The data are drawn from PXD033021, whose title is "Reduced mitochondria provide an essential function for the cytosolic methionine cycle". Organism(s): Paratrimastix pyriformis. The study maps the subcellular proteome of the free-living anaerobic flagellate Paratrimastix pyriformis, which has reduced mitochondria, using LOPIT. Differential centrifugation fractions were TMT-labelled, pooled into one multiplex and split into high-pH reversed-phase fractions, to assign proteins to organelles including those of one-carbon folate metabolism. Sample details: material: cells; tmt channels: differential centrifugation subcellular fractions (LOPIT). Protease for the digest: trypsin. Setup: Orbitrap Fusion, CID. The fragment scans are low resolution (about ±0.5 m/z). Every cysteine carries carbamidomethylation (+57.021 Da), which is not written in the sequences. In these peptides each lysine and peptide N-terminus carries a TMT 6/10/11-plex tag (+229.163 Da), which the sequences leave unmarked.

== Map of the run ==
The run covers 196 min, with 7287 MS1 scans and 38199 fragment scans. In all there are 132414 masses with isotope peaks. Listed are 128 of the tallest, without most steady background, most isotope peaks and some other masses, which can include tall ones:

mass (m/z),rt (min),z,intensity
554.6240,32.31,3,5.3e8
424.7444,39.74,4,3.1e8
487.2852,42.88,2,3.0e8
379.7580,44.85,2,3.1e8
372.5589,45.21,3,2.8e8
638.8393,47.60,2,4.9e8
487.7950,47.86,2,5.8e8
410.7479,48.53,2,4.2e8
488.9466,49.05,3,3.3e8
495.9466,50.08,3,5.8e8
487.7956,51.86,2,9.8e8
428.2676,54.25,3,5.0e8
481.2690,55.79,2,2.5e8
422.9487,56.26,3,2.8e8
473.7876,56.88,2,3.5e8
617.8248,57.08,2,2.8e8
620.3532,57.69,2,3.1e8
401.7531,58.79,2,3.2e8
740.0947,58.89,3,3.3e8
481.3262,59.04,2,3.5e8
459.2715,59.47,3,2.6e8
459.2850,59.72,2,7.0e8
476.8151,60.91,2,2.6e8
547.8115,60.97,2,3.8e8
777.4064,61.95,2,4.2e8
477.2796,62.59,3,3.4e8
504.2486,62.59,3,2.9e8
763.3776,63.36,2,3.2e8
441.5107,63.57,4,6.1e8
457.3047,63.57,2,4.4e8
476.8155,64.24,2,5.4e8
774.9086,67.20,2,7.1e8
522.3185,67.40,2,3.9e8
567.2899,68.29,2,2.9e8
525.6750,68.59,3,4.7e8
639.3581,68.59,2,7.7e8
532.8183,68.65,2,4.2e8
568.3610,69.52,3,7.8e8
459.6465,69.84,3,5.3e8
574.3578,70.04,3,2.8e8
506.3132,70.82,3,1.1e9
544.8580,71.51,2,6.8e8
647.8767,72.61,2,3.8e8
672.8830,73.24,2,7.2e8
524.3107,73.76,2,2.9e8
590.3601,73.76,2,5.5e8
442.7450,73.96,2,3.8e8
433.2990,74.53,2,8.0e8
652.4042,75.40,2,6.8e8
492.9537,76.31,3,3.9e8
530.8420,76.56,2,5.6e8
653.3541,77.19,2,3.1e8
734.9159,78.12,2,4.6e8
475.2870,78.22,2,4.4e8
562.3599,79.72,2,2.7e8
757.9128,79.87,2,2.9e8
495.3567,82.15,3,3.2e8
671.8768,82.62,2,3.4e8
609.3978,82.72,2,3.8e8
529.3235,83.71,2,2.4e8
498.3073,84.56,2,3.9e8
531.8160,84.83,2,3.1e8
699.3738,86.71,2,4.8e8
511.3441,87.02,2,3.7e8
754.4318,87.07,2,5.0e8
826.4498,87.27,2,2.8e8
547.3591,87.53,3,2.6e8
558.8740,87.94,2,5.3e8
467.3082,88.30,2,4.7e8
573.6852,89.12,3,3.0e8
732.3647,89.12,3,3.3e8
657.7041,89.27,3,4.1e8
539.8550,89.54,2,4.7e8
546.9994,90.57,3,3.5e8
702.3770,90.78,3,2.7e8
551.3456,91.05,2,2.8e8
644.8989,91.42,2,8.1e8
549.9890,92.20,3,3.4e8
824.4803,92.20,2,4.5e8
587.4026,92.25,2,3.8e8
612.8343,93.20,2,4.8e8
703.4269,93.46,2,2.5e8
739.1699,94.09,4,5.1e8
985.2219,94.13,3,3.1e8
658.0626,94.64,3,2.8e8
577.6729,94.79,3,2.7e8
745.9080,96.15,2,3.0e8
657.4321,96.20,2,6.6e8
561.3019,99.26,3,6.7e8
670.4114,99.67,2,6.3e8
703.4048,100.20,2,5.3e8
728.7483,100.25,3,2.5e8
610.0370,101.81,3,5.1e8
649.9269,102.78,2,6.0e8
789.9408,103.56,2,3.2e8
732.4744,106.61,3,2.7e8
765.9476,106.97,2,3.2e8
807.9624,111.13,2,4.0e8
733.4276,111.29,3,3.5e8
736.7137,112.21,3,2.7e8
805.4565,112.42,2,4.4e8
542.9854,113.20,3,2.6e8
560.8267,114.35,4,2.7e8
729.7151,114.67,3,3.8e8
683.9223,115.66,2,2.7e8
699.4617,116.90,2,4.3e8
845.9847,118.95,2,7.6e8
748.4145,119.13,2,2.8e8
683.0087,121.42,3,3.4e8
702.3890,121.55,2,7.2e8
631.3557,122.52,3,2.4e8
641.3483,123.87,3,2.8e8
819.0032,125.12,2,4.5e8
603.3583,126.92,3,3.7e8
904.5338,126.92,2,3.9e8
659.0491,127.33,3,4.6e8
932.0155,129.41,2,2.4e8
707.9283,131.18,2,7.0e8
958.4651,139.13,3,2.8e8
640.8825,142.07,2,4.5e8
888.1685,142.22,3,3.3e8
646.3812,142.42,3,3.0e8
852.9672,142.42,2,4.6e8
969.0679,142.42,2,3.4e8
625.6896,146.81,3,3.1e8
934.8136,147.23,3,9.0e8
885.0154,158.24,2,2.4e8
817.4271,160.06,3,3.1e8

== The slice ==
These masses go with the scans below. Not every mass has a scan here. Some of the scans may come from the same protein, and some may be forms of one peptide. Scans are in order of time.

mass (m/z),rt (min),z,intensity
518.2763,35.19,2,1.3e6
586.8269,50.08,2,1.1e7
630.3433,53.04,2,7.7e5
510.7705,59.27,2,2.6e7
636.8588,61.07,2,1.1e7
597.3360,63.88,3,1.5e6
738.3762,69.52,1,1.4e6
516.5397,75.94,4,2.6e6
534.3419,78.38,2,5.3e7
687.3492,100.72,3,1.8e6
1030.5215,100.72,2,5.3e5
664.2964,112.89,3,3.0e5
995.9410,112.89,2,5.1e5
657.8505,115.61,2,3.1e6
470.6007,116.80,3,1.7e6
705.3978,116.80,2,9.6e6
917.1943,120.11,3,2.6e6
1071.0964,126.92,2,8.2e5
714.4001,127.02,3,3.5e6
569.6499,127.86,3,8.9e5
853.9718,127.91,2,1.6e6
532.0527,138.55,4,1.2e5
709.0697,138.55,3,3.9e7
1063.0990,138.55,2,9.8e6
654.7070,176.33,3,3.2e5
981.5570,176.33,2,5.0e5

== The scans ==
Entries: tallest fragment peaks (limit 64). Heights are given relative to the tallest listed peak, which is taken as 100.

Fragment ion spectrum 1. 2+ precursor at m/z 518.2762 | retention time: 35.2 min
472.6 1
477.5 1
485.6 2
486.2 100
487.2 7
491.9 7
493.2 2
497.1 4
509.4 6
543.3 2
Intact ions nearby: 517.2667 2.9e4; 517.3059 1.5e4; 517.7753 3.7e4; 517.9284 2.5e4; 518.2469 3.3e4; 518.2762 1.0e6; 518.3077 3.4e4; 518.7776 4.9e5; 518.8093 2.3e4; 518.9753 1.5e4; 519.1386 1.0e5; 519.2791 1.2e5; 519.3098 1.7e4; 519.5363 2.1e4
Identified fragments: 509.4 -> parent-18(2+)
Possible sequences: {"ALEM[Oxidation]NGR": "60%", "another sequence or form": "40%"}

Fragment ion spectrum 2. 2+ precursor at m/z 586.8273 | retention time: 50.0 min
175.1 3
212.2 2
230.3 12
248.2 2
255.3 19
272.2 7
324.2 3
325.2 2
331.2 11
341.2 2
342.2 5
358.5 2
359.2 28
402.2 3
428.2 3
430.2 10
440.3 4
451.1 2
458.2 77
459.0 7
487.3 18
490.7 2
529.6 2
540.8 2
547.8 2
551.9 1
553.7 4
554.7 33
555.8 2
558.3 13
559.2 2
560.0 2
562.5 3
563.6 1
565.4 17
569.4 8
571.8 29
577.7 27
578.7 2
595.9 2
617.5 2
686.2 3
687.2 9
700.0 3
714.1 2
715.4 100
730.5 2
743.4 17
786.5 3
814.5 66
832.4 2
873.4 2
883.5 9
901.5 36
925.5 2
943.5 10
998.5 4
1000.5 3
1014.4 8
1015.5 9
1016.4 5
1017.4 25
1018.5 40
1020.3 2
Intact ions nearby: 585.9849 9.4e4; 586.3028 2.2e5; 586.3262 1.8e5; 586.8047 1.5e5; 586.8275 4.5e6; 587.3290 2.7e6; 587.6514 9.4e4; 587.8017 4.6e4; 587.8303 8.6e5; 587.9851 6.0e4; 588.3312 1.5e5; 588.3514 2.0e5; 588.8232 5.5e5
Identified fragments: 175.1 -> y1 +R, 272.2 -> y2 +P, 458.2 -> y4 +VS, 686.2 -> y6 +VE, 743.4 -> y7 +G, 814.5 -> y8 +A, 430.2 -> b2 +EA, 487.3 -> b3 +G, 715.4 -> b5 +VE, 901.5 -> b7 +VS, 998.5 -> b8 +P, 342.2 -> y3-17, 440.3 -> y4-18, 883.5 -> b7-18, 331.2 -> a1, 402.2 -> a2, 786.5 -> a6, 359.2 -> y3 or b1, 577.7 -> parent-18(2+), 459.0 -> y4 isotope
Possible sequences: {"EAGVEVSPR": "99%"}

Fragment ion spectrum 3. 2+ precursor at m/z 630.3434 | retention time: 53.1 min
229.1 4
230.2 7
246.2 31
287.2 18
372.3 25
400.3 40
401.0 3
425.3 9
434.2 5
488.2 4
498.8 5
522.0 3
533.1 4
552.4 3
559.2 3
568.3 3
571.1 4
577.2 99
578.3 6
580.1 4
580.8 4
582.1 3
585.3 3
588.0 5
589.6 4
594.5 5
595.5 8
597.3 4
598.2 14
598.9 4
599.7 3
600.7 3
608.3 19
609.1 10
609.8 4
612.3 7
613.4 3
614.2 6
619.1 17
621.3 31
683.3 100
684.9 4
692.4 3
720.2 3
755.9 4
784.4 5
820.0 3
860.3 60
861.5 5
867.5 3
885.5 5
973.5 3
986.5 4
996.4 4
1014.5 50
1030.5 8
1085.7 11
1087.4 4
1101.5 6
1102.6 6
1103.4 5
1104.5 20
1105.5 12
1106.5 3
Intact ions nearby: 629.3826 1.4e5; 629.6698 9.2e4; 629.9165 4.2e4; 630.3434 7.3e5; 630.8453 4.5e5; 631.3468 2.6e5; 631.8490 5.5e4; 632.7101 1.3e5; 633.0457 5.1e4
Identified fragments: 246.2 -> y2 +AR, 577.2 -> y5 +TTE, 692.4 -> y6 +D, 860.3 -> y8 +PA, 973.5 -> y9 +L, 287.2 -> b1 +G, 400.3 -> b2 +L, 568.3 -> b4 +PA, 683.3 -> b5 +D, 784.4 -> b6 +T, 885.5 -> b7 +T, 1014.5 -> b8 +E, 1085.7 -> b9 +A, 229.1 -> y2-17, 867.5 -> b7-18, 372.3 -> a2, 986.5 -> a8, 621.3 -> parent-18(2+), 578.3 -> y5 isotope, 861.5 -> y8 isotope
Possible sequences: {"GLPADTTEAR": "99%"}

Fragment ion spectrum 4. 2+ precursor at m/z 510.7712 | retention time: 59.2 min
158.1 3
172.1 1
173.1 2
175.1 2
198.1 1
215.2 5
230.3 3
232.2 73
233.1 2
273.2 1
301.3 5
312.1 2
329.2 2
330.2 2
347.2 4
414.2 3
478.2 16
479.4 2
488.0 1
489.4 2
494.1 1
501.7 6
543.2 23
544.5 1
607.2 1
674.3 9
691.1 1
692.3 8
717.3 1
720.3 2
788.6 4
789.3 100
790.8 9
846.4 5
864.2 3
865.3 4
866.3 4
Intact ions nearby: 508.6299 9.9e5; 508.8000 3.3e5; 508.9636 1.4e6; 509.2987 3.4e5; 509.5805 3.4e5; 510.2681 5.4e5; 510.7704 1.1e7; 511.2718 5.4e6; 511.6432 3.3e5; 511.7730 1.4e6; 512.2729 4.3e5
Identified fragments: 175.1 -> y1 +R, 232.2 -> y2 +G, 347.2 -> y3 +N[Deamidated], 478.2 -> y4 +M, 720.3 -> y6 +LE, 301.3 -> b1 +A, 414.2 -> b2 +L, 543.2 -> b3 +E, 674.3 -> b4 +M, 789.3 -> b5 +N[Deamidated], 846.4 -> b6 +G, 158.1 -> y1-17, 215.2 -> y2-17, 329.2 -> y3-18, 501.7 -> parent-18(2+)
Possible sequences: {"ALEMN[Deamidated]GR": "99%"}

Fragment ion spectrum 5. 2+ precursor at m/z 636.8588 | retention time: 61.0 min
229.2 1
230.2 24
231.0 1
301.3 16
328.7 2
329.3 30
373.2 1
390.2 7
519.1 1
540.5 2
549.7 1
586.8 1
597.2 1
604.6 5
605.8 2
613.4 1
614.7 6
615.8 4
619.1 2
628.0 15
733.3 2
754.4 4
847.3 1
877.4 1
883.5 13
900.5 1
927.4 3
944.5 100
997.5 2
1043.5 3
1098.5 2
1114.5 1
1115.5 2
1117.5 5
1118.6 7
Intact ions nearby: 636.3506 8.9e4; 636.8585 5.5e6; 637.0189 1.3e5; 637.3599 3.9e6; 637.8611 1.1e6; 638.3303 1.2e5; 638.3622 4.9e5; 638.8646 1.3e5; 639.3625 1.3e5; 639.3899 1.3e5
Identified fragments: 390.2 -> y3 +NTR, 944.5 -> y8, 329.3 -> b1 +V, 540.5 -> b3 +PN, 754.4 -> b5 +TL, 883.5 -> b6 +E, 997.5 -> b7 +N, 1098.5 -> b8 +T, 927.4 -> y8-17, 301.3 -> a1, 628.0 -> parent-18(2+)
Possible sequences: {"VPNTLENTR": "99%"}

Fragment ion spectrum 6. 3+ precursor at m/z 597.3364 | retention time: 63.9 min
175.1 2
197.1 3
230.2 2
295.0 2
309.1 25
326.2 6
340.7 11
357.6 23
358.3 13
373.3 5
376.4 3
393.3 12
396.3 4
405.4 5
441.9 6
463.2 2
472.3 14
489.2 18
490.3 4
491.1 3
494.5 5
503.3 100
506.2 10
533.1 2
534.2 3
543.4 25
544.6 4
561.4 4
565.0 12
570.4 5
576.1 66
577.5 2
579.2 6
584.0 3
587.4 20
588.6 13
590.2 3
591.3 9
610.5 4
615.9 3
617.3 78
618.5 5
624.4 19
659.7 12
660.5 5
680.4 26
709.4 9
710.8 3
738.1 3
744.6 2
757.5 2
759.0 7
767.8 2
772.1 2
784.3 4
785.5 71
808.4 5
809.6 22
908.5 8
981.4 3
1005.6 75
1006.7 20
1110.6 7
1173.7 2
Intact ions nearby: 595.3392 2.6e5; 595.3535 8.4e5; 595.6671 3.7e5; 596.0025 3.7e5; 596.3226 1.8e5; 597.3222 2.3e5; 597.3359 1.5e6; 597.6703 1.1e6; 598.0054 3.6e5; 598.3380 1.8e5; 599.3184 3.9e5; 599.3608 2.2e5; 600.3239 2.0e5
Identified fragments: 175.1 -> y1 +R, 373.3 -> y3 +VV, 472.3 -> y4 +V, 543.4 -> y5 +A, 680.4 -> y6 +H, 340.7 -> y6(2+), 809.6 -> y7 +E, 405.4 -> y7(2+), 908.5 -> y8 +V, 1005.6 -> y9 +P, 503.3 -> y9(2+), 1173.7 -> y11 +PA, 587.4 -> y11(2+), 358.3 -> b1 +Q, 489.2 -> b2 +M, 617.3 -> b3 +Q, 309.1 -> b3(2+), 785.5 -> b5 +PA, 393.3 -> b5(2+), 981.4 -> b7 +PV, 1110.6 -> b8 +E, 624.4 -> b9(2+) +H, 659.7 -> b10(2+) +A, 709.4 -> b11(2+) +V, 759.0 -> b12(2+) +V, 808.4 -> b13(2+) +V, 591.3 -> parent-18(3+), 490.3 -> b2 isotope, 1006.7 -> y9 isotope
Possible sequences: {"QMQPAPVEHAVVVR": "99%"}

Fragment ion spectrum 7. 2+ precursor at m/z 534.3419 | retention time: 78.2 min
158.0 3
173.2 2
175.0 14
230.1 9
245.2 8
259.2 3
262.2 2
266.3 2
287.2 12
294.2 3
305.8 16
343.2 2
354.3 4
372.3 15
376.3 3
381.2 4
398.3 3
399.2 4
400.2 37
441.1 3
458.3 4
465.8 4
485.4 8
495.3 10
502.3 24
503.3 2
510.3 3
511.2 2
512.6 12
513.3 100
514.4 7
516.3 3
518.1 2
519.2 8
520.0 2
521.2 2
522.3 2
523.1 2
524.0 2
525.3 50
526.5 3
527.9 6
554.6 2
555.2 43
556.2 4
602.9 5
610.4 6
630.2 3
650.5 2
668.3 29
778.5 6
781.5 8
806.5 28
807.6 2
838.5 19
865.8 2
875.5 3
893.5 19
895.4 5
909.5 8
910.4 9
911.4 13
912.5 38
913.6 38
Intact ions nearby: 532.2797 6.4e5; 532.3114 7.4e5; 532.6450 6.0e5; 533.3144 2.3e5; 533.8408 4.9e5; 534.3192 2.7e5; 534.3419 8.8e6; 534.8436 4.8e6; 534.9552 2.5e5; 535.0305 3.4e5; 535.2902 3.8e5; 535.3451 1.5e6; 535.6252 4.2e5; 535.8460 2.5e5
Identified fragments: 175.0 -> y1 +R, 262.2 -> y2 +S, 458.3 -> y4 +PV, 555.2 -> y5 +P, 668.3 -> y6 +L, 781.5 -> y7 +I, 287.2 -> b1 +G, 400.2 -> b2 +I, 513.3 -> b3 +L, 610.4 -> b4 +P, 806.5 -> b6 +PV, 893.5 -> b7 +S, 158.0 -> y1-17, 495.3 -> b3-18, 875.5 -> b7-18, 259.2 -> a1, 372.3 -> a2, 485.4 -> a3, 778.5 -> a6, 525.3 -> parent-18(2+), 514.4 -> b3 isotope, 556.2 -> y5 isotope, 807.6 -> b6 isotope
Possible sequences: {"GILPPVSR": "99%"}

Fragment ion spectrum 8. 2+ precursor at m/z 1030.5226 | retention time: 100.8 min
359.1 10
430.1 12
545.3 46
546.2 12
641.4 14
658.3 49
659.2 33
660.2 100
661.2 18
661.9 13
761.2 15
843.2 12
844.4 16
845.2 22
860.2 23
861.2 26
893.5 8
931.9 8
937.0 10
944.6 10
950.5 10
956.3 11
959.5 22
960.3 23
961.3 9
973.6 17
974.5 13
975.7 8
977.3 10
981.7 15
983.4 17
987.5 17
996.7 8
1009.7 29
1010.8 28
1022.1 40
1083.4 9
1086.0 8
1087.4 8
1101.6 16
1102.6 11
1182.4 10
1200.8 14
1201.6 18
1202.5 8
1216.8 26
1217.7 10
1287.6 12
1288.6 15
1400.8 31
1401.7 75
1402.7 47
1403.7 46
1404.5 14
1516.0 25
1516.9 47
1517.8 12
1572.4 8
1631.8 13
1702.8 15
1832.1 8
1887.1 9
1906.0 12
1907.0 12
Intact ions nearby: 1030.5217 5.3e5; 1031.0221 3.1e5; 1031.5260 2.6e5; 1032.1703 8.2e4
Identified fragments: 658.3 -> y5, 844.4 -> y7 +AD, 973.6 -> y8 +E, 1101.6 -> y9 +Q, 1200.8 -> y10 +V, 1400.8 -> y12 +TV, 1516.0 -> y13 +D, 359.1 -> b1 +E, 430.1 -> b2 +A, 545.3 -> b3 +D, 660.2 -> b4 +D, 761.2 -> b5 +T, 860.2 -> b6 +V, 959.5 -> b7 +V, 1087.4 -> b8 +Q, 1216.8 -> b9 +E, 1287.6 -> b10 +A, 1631.8 -> a13, 641.4 -> y5-17 or y11-18(2+), 546.2 -> b3 isotope, 661.2 -> b4 isotope, 974.5 -> y8 isotope, 1102.6 -> y9 isotope, 1217.7 -> b9 isotope
Possible sequences: {"EADDTVVQEADQEIIR": "99%"}

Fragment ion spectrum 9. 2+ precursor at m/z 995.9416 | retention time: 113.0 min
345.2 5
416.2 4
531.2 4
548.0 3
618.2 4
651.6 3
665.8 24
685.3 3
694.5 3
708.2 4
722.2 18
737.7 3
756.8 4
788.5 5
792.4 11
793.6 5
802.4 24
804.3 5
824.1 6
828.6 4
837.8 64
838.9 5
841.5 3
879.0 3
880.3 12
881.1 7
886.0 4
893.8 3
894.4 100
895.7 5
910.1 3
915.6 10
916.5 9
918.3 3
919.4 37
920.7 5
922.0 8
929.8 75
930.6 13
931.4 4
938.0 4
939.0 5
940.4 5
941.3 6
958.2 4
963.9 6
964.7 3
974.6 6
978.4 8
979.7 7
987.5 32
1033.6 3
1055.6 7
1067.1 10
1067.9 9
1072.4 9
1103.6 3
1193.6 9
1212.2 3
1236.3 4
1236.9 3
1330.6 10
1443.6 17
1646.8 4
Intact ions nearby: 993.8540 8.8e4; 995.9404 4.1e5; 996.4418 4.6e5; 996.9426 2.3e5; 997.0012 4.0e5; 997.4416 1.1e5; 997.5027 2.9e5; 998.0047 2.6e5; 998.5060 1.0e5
Identified fragments: 1072.4 -> y10, 824.1 -> y14(2+), 345.2 -> b1 +D, 618.2 -> b3 +WS, 804.3 -> b4 +W, 919.4 -> b5 +D, 1033.6 -> b7 +GG, 1193.6 -> b8 +C, 1330.6 -> b9 +H, 665.8 -> b9(2+), 1443.6 -> b10 +I, 802.4 -> b11(2+) +C, 837.8 -> b12(2+) +A, 894.4 -> b13(2+) +I, 929.8 -> b14(2+) +A, 940.4 -> y8-18, 941.3 -> y8-17
Possible sequences: {"DWSWDGGCHICAIAN": "99%"}

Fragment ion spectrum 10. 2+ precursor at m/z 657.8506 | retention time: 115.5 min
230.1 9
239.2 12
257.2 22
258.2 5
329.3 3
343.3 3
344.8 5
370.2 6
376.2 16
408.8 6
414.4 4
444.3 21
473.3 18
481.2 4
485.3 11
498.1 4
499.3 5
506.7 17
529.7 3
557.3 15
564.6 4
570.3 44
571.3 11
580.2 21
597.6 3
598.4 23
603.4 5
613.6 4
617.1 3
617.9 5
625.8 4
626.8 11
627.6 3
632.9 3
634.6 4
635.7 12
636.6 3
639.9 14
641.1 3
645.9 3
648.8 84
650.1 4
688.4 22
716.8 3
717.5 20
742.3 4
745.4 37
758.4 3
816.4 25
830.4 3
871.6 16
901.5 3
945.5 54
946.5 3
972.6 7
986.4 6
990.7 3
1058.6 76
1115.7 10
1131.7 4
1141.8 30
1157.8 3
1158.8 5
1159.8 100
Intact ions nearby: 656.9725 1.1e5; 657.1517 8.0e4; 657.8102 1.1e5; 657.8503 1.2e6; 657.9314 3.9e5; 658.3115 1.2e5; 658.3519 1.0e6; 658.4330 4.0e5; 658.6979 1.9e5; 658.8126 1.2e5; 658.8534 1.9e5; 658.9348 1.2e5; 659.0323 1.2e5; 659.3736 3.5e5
Identified fragments: 257.2 -> y2 +TH, 370.2 -> y3 +L, 499.3 -> y4 +E, 758.4 -> y6 +MQ, 871.6 -> y7 +L, 986.4 -> y8 +D, 329.3 -> b1 +V, 444.3 -> b2 +D, 557.3 -> b3 +L, 688.4 -> b4 +M, 816.4 -> b5 +Q, 945.5 -> b6 +E, 1058.6 -> b7 +L, 1159.8 -> b8 +T, 239.2 -> y2-18, 481.2 -> y4-18, 1141.8 -> b8-18, 1131.7 -> a8, 648.8 -> parent-18(2+), 946.5 -> b6 isotope
Possible sequences: {"VDLMQELTH": "99%"}

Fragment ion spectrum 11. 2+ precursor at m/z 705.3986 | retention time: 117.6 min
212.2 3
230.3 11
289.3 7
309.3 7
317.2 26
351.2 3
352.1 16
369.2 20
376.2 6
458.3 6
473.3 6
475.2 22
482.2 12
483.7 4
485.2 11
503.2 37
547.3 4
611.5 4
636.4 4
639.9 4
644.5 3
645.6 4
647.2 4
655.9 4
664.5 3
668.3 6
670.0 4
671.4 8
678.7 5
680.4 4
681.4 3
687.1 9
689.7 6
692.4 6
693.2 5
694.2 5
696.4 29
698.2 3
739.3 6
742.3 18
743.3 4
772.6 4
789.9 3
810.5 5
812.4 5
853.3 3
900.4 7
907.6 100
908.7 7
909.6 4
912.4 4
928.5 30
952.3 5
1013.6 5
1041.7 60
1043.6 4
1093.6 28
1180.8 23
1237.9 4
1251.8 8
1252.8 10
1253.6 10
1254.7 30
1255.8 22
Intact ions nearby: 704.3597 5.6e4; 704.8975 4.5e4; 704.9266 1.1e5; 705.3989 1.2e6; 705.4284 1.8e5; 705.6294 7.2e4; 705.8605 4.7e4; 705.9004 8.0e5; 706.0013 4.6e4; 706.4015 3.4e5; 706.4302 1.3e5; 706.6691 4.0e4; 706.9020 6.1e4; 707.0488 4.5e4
Identified fragments: 369.2 -> y3 +PPR, 482.2 -> y4 +L, 668.3 -> y5 +W, 810.5 -> y7 +AA, 907.6 -> y8 +P, 1093.6 -> y9 +W, 547.3 -> y9(2+), 317.2 -> b1 +S, 503.2 -> b2 +W, 671.4 -> b4 +PA, 742.3 -> b5 +A, 928.5 -> b6 +W, 1041.7 -> b7 +L, 351.2 -> y3-18, 352.1 -> y3-17, 485.2 -> b2-18, 289.3 -> a1, 475.2 -> a2, 1013.6 -> a7, 696.4 -> parent-18(2+), 743.3 -> b5 isotope, 908.7 -> y8 isotope
Possible sequences: {"SWPAAWLPPR": "99%"}

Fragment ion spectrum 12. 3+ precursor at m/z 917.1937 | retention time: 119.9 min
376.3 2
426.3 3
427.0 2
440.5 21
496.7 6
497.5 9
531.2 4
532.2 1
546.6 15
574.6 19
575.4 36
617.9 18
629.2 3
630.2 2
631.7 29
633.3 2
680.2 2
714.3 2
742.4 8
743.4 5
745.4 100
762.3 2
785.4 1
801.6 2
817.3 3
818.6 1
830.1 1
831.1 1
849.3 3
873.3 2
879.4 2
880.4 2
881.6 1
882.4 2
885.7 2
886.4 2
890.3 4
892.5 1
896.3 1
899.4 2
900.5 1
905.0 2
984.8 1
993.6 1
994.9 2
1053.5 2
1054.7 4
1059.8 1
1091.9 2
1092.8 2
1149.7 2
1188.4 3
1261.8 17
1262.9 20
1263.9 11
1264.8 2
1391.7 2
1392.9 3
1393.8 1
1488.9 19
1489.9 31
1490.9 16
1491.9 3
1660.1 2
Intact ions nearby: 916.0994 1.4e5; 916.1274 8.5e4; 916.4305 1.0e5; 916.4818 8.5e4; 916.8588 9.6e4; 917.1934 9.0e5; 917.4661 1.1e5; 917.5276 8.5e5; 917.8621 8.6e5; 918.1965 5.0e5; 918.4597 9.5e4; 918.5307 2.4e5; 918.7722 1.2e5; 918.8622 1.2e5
Identified fragments: 633.3 -> y3 +QEK, 890.3 -> y5 +QE, 1488.9 -> y10, 745.4 -> y10(2+), 801.6 -> y11(2+) +I, 629.2 -> b4, 742.4 -> b5 +I, 440.5 -> b6(2+) +H, 496.7 -> b7(2+) +L, 1091.9 -> b8 +V, 546.6 -> b8(2+), 574.6 -> b9(2+) +G, 1261.8 -> b10 +I, 631.7 -> b10(2+), 849.3 -> b14(2+), 426.3 -> b2-18, 630.2 -> b4 isotope
Possible sequences: {"LTGQIHLVGIPPLQYQEQEK": "99%"}

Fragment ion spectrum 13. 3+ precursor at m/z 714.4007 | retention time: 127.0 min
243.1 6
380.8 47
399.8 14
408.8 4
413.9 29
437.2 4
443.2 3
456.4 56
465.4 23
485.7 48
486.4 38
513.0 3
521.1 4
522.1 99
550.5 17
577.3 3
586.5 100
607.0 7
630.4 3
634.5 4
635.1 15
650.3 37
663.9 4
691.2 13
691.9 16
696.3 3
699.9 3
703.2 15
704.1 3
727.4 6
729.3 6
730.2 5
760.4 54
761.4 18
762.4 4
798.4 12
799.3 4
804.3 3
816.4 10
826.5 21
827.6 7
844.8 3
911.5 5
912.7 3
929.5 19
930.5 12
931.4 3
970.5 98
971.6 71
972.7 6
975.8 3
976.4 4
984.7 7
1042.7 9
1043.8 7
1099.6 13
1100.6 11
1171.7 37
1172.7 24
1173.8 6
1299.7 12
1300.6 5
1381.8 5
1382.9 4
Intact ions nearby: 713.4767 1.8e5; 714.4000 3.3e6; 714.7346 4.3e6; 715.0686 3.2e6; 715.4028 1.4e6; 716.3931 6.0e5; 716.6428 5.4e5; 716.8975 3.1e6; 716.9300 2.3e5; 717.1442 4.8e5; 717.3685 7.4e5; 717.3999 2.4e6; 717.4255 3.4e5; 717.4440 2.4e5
Identified fragments: 760.4 -> y8, 380.8 -> y8(2+), 437.2 -> y9(2+) +L, 970.5 -> y10 +P, 485.7 -> y10(2+), 1099.6 -> y11 +E, 550.5 -> y11(2+), 607.0 -> y12(2+) +L, 630.4 -> b4, 729.3 -> b5 +V, 816.4 -> b6 +S, 929.5 -> b7 +L, 465.4 -> b7(2+), 1042.7 -> b8 +L, 522.1 -> b8(2+), 1171.7 -> b9 +E, 586.5 -> b9(2+), 635.1 -> b10(2+) +P, 1381.8 -> b11 +L, 691.9 -> b11(2+), 798.4 -> b6-18, 911.5 -> b7-18, 761.4 -> y8 isotope, 799.3 -> b6-18 isotope, 912.7 -> b7-18 isotope, 930.5 -> b7 isotope, 971.6 -> y10 isotope, 1043.8 -> b8 isotope, 1100.6 -> y11 isotope, 1172.7 -> b9 isotope, 1382.9 -> b11 isotope
Possible sequences: {"AISEVSLLEPLPGAM[Oxidation]GGVR": "99%"}

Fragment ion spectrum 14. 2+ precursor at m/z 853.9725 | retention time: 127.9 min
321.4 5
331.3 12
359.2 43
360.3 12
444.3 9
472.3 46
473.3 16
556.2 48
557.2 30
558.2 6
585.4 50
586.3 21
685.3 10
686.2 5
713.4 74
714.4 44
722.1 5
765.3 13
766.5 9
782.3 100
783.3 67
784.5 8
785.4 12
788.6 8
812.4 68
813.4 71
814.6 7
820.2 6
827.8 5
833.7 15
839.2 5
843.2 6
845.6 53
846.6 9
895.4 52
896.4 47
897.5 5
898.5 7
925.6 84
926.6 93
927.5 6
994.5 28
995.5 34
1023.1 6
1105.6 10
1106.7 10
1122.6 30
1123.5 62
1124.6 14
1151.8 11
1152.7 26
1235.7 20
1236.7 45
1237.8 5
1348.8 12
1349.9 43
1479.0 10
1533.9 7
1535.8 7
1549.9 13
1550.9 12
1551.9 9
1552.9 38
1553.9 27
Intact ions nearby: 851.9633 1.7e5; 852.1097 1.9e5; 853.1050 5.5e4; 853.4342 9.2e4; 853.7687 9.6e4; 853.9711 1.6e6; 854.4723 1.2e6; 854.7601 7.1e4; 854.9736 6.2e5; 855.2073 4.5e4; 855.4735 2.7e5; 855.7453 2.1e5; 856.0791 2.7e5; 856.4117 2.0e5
Identified fragments: 556.2 -> y4, 685.3 -> y5 +E, 782.3 -> y6 +P, 895.4 -> y7 +I, 994.5 -> y8 +V, 1122.6 -> y9 +Q, 1235.7 -> y10 +L, 1348.8 -> y11 +L, 359.2 -> b1 +E, 472.3 -> b2 +L, 585.4 -> b3 +L, 713.4 -> b4 +Q, 812.4 -> b5 +V, 925.6 -> b6 +I, 1151.8 -> b8 +PE, 765.3 -> y6-17, 1105.6 -> y9-17, 331.3 -> a1, 444.3 -> a2, 360.3 -> b1 isotope, 473.3 -> b2 isotope, 586.3 -> b3 isotope, 686.2 -> y5 isotope, 714.4 -> b4 isotope
Possible sequences: {"ELLQVIPESMYR": "99%"}

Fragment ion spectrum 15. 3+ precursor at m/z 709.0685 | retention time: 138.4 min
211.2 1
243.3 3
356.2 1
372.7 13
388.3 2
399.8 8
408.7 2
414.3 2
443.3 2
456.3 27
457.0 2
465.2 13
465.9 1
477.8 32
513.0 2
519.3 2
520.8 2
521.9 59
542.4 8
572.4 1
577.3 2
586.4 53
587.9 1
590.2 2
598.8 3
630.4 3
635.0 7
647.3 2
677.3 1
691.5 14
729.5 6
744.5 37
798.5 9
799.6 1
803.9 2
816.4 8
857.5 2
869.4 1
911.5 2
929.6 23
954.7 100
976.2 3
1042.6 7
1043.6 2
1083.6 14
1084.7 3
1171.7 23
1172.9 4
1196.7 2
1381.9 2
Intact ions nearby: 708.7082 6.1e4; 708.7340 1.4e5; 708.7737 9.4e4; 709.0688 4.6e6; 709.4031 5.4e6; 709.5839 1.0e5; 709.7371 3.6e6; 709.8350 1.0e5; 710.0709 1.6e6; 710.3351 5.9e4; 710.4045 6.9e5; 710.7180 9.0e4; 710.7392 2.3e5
Compared with scan 13, the neutral mass is about 16.00 Da lighter. Recurring here: that scan's b7(2+), b8, b8(2+), b9, b9(2+), b10(2+), b11 and b11(2+). Shifted by that mass, divided by the ion's charge: that scan's y8 to 744.5, y8(2+) to 372.7, y10 to 954.7, y10(2+) to 477.8, y11 to 1083.6.
Identified fragments: 388.3 -> y4, 519.3 -> y5 +M, 744.5 -> y8 +PGA, 372.7 -> y8(2+), 857.5 -> y9 +L, 954.7 -> y10 +P, 477.8 -> y10(2+), 1083.6 -> y11 +E, 542.4 -> y11(2+), 1196.7 -> y12 +L, 598.8 -> y12(2+), 414.3 -> b2 +AI, 729.5 -> b5 +SEV, 816.4 -> b6 +S, 929.6 -> b7 +L, 465.2 -> b7(2+), 1042.6 -> b8 +L, 521.9 -> b8(2+), 1171.7 -> b9 +E, 586.4 -> b9(2+), 635.0 -> b10(2+) +P, 1381.9 -> b11 +L, 691.5 -> b11(2+), 976.2 -> b18(2+), 798.5 -> b6-18, 911.5 -> b7-18, 577.3 -> b9-18(2+), 799.6 -> b6-18 isotope, 1043.6 -> b8 isotope, 1084.7 -> y11 isotope, 1172.9 -> b9 isotope
Possible sequences: {"AISEVSLLEPLPGAMGGVR": "99%"}

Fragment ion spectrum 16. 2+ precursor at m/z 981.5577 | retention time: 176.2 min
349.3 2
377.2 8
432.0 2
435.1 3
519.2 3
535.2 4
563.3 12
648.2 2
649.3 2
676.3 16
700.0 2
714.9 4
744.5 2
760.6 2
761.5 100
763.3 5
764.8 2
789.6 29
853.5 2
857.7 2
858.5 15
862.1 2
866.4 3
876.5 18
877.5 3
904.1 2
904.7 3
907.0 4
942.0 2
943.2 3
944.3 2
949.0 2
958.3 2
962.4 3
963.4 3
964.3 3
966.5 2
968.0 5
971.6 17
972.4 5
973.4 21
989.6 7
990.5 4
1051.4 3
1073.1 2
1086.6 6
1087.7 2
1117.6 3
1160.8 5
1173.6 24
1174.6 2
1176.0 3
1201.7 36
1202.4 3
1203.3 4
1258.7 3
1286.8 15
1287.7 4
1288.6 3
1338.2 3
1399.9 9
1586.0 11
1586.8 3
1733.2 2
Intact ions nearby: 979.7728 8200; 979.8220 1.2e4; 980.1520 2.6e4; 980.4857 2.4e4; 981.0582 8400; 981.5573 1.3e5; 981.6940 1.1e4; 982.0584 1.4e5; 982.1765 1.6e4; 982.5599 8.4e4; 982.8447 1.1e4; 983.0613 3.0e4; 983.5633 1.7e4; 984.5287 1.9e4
Identified fragments: 435.1 -> y3 +LFR, 761.5 -> y7, 973.4 -> y9 +PD, 1173.6 -> y11 +SL, 1286.8 -> y12 +I, 1399.9 -> y13 +I, 1586.0 -> y14 +W, 377.2 -> b1 +F, 563.3 -> b2 +W, 676.3 -> b3 +I, 789.6 -> b4 +I, 989.6 -> b6 +SL, 1201.7 -> b8 +PD, 1258.7 -> b9 +G, 744.5 -> y7-17, 971.6 -> b6-18, 349.3 -> a1, 858.5 -> b5-18 or y8-18, 876.5 -> y8 or b5, 972.4 -> b6-18 isotope, 990.5 -> b6 isotope, 1174.6 -> y11 isotope, 1287.7 -> y12 isotope, 1586.8 -> y14 isotope
Possible sequences: {"FWIISLPDGPTALFR": "99%"}

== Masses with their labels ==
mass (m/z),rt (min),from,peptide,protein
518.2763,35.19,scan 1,ALEM[Oxidation]NGR (uncertain),"Ribosome production factor 1 (A0ABQ8UI52), if the peptide is right"
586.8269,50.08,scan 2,EAGVEVSPR,Ribosome production factor 1 (A0ABQ8UI52)
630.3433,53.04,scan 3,GLPADTTEAR,Ribosome production factor 1 (A0ABQ8UI52)
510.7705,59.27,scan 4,ALEMN[Deamidated]GR,Ribosome production factor 1 (A0ABQ8UI52)
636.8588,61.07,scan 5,VPNTLENTR,Ribosome production factor 1 (A0ABQ8UI52)
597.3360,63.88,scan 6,QMQPAPVEHAVVVR,Ribosome production factor 1 (A0ABQ8UI52)
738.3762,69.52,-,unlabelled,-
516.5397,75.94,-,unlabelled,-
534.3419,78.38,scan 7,GILPPVSR,Ribosome production factor 1 (A0ABQ8UI52)
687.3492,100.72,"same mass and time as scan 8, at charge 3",EADDTVVQEADQEIIR,Ribosome production factor 1 (A0ABQ8UI52)
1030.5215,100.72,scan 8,EADDTVVQEADQEIIR,Ribosome production factor 1 (A0ABQ8UI52)
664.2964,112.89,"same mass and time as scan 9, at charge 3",DWSWDGGCHICAIAN,Ribosome production factor 1 (A0ABQ8UI52)
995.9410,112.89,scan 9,DWSWDGGCHICAIAN,Ribosome production factor 1 (A0ABQ8UI52)
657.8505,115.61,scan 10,VDLMQELTH,Ribosome production factor 1 (A0ABQ8UI52)
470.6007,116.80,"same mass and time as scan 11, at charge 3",SWPAAWLPPR,Ribosome production factor 1 (A0ABQ8UI52)
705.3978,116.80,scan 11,SWPAAWLPPR,Ribosome production factor 1 (A0ABQ8UI52)
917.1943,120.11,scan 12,LTGQIHLVGIPPLQYQEQEK,Ribosome production factor 1 (A0ABQ8UI52)
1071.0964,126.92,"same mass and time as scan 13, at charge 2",AISEVSLLEPLPGAM[Oxidation]GGVR,Ribosome production factor 1 (A0ABQ8UI52)
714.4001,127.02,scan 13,AISEVSLLEPLPGAM[Oxidation]GGVR,Ribosome production factor 1 (A0ABQ8UI52)
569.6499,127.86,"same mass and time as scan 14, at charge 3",ELLQVIPESMYR,Ribosome production factor 1 (A0ABQ8UI52)
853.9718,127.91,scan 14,ELLQVIPESMYR,Ribosome production factor 1 (A0ABQ8UI52)
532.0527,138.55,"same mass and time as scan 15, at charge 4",AISEVSLLEPLPGAMGGVR,Ribosome production factor 1 (A0ABQ8UI52)
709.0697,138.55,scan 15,AISEVSLLEPLPGAMGGVR,Ribosome production factor 1 (A0ABQ8UI52)
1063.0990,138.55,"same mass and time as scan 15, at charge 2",AISEVSLLEPLPGAMGGVR,Ribosome production factor 1 (A0ABQ8UI52)
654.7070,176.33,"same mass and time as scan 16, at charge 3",FWIISLPDGPTALFR,Ribosome production factor 1 (A0ABQ8UI52)
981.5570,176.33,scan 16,FWIISLPDGPTALFR,Ribosome production factor 1 (A0ABQ8UI52)

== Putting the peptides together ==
- Scans 2, 3, 4, 5, 6, 7, 8, 9, 10, 11, 12, 13, 14, 15 and 16: 14 peptides of Ribosome production factor 1 (PAPYR_6219, A0ABQ8UI52). These scans cover residues 32-65, 101-112, 149-163, 309-327, 377-386, 424-430, 444-453, 511-532, 584-603, 664-672 and 742-756 of its 1488 residues. Scan 1 may belong here too.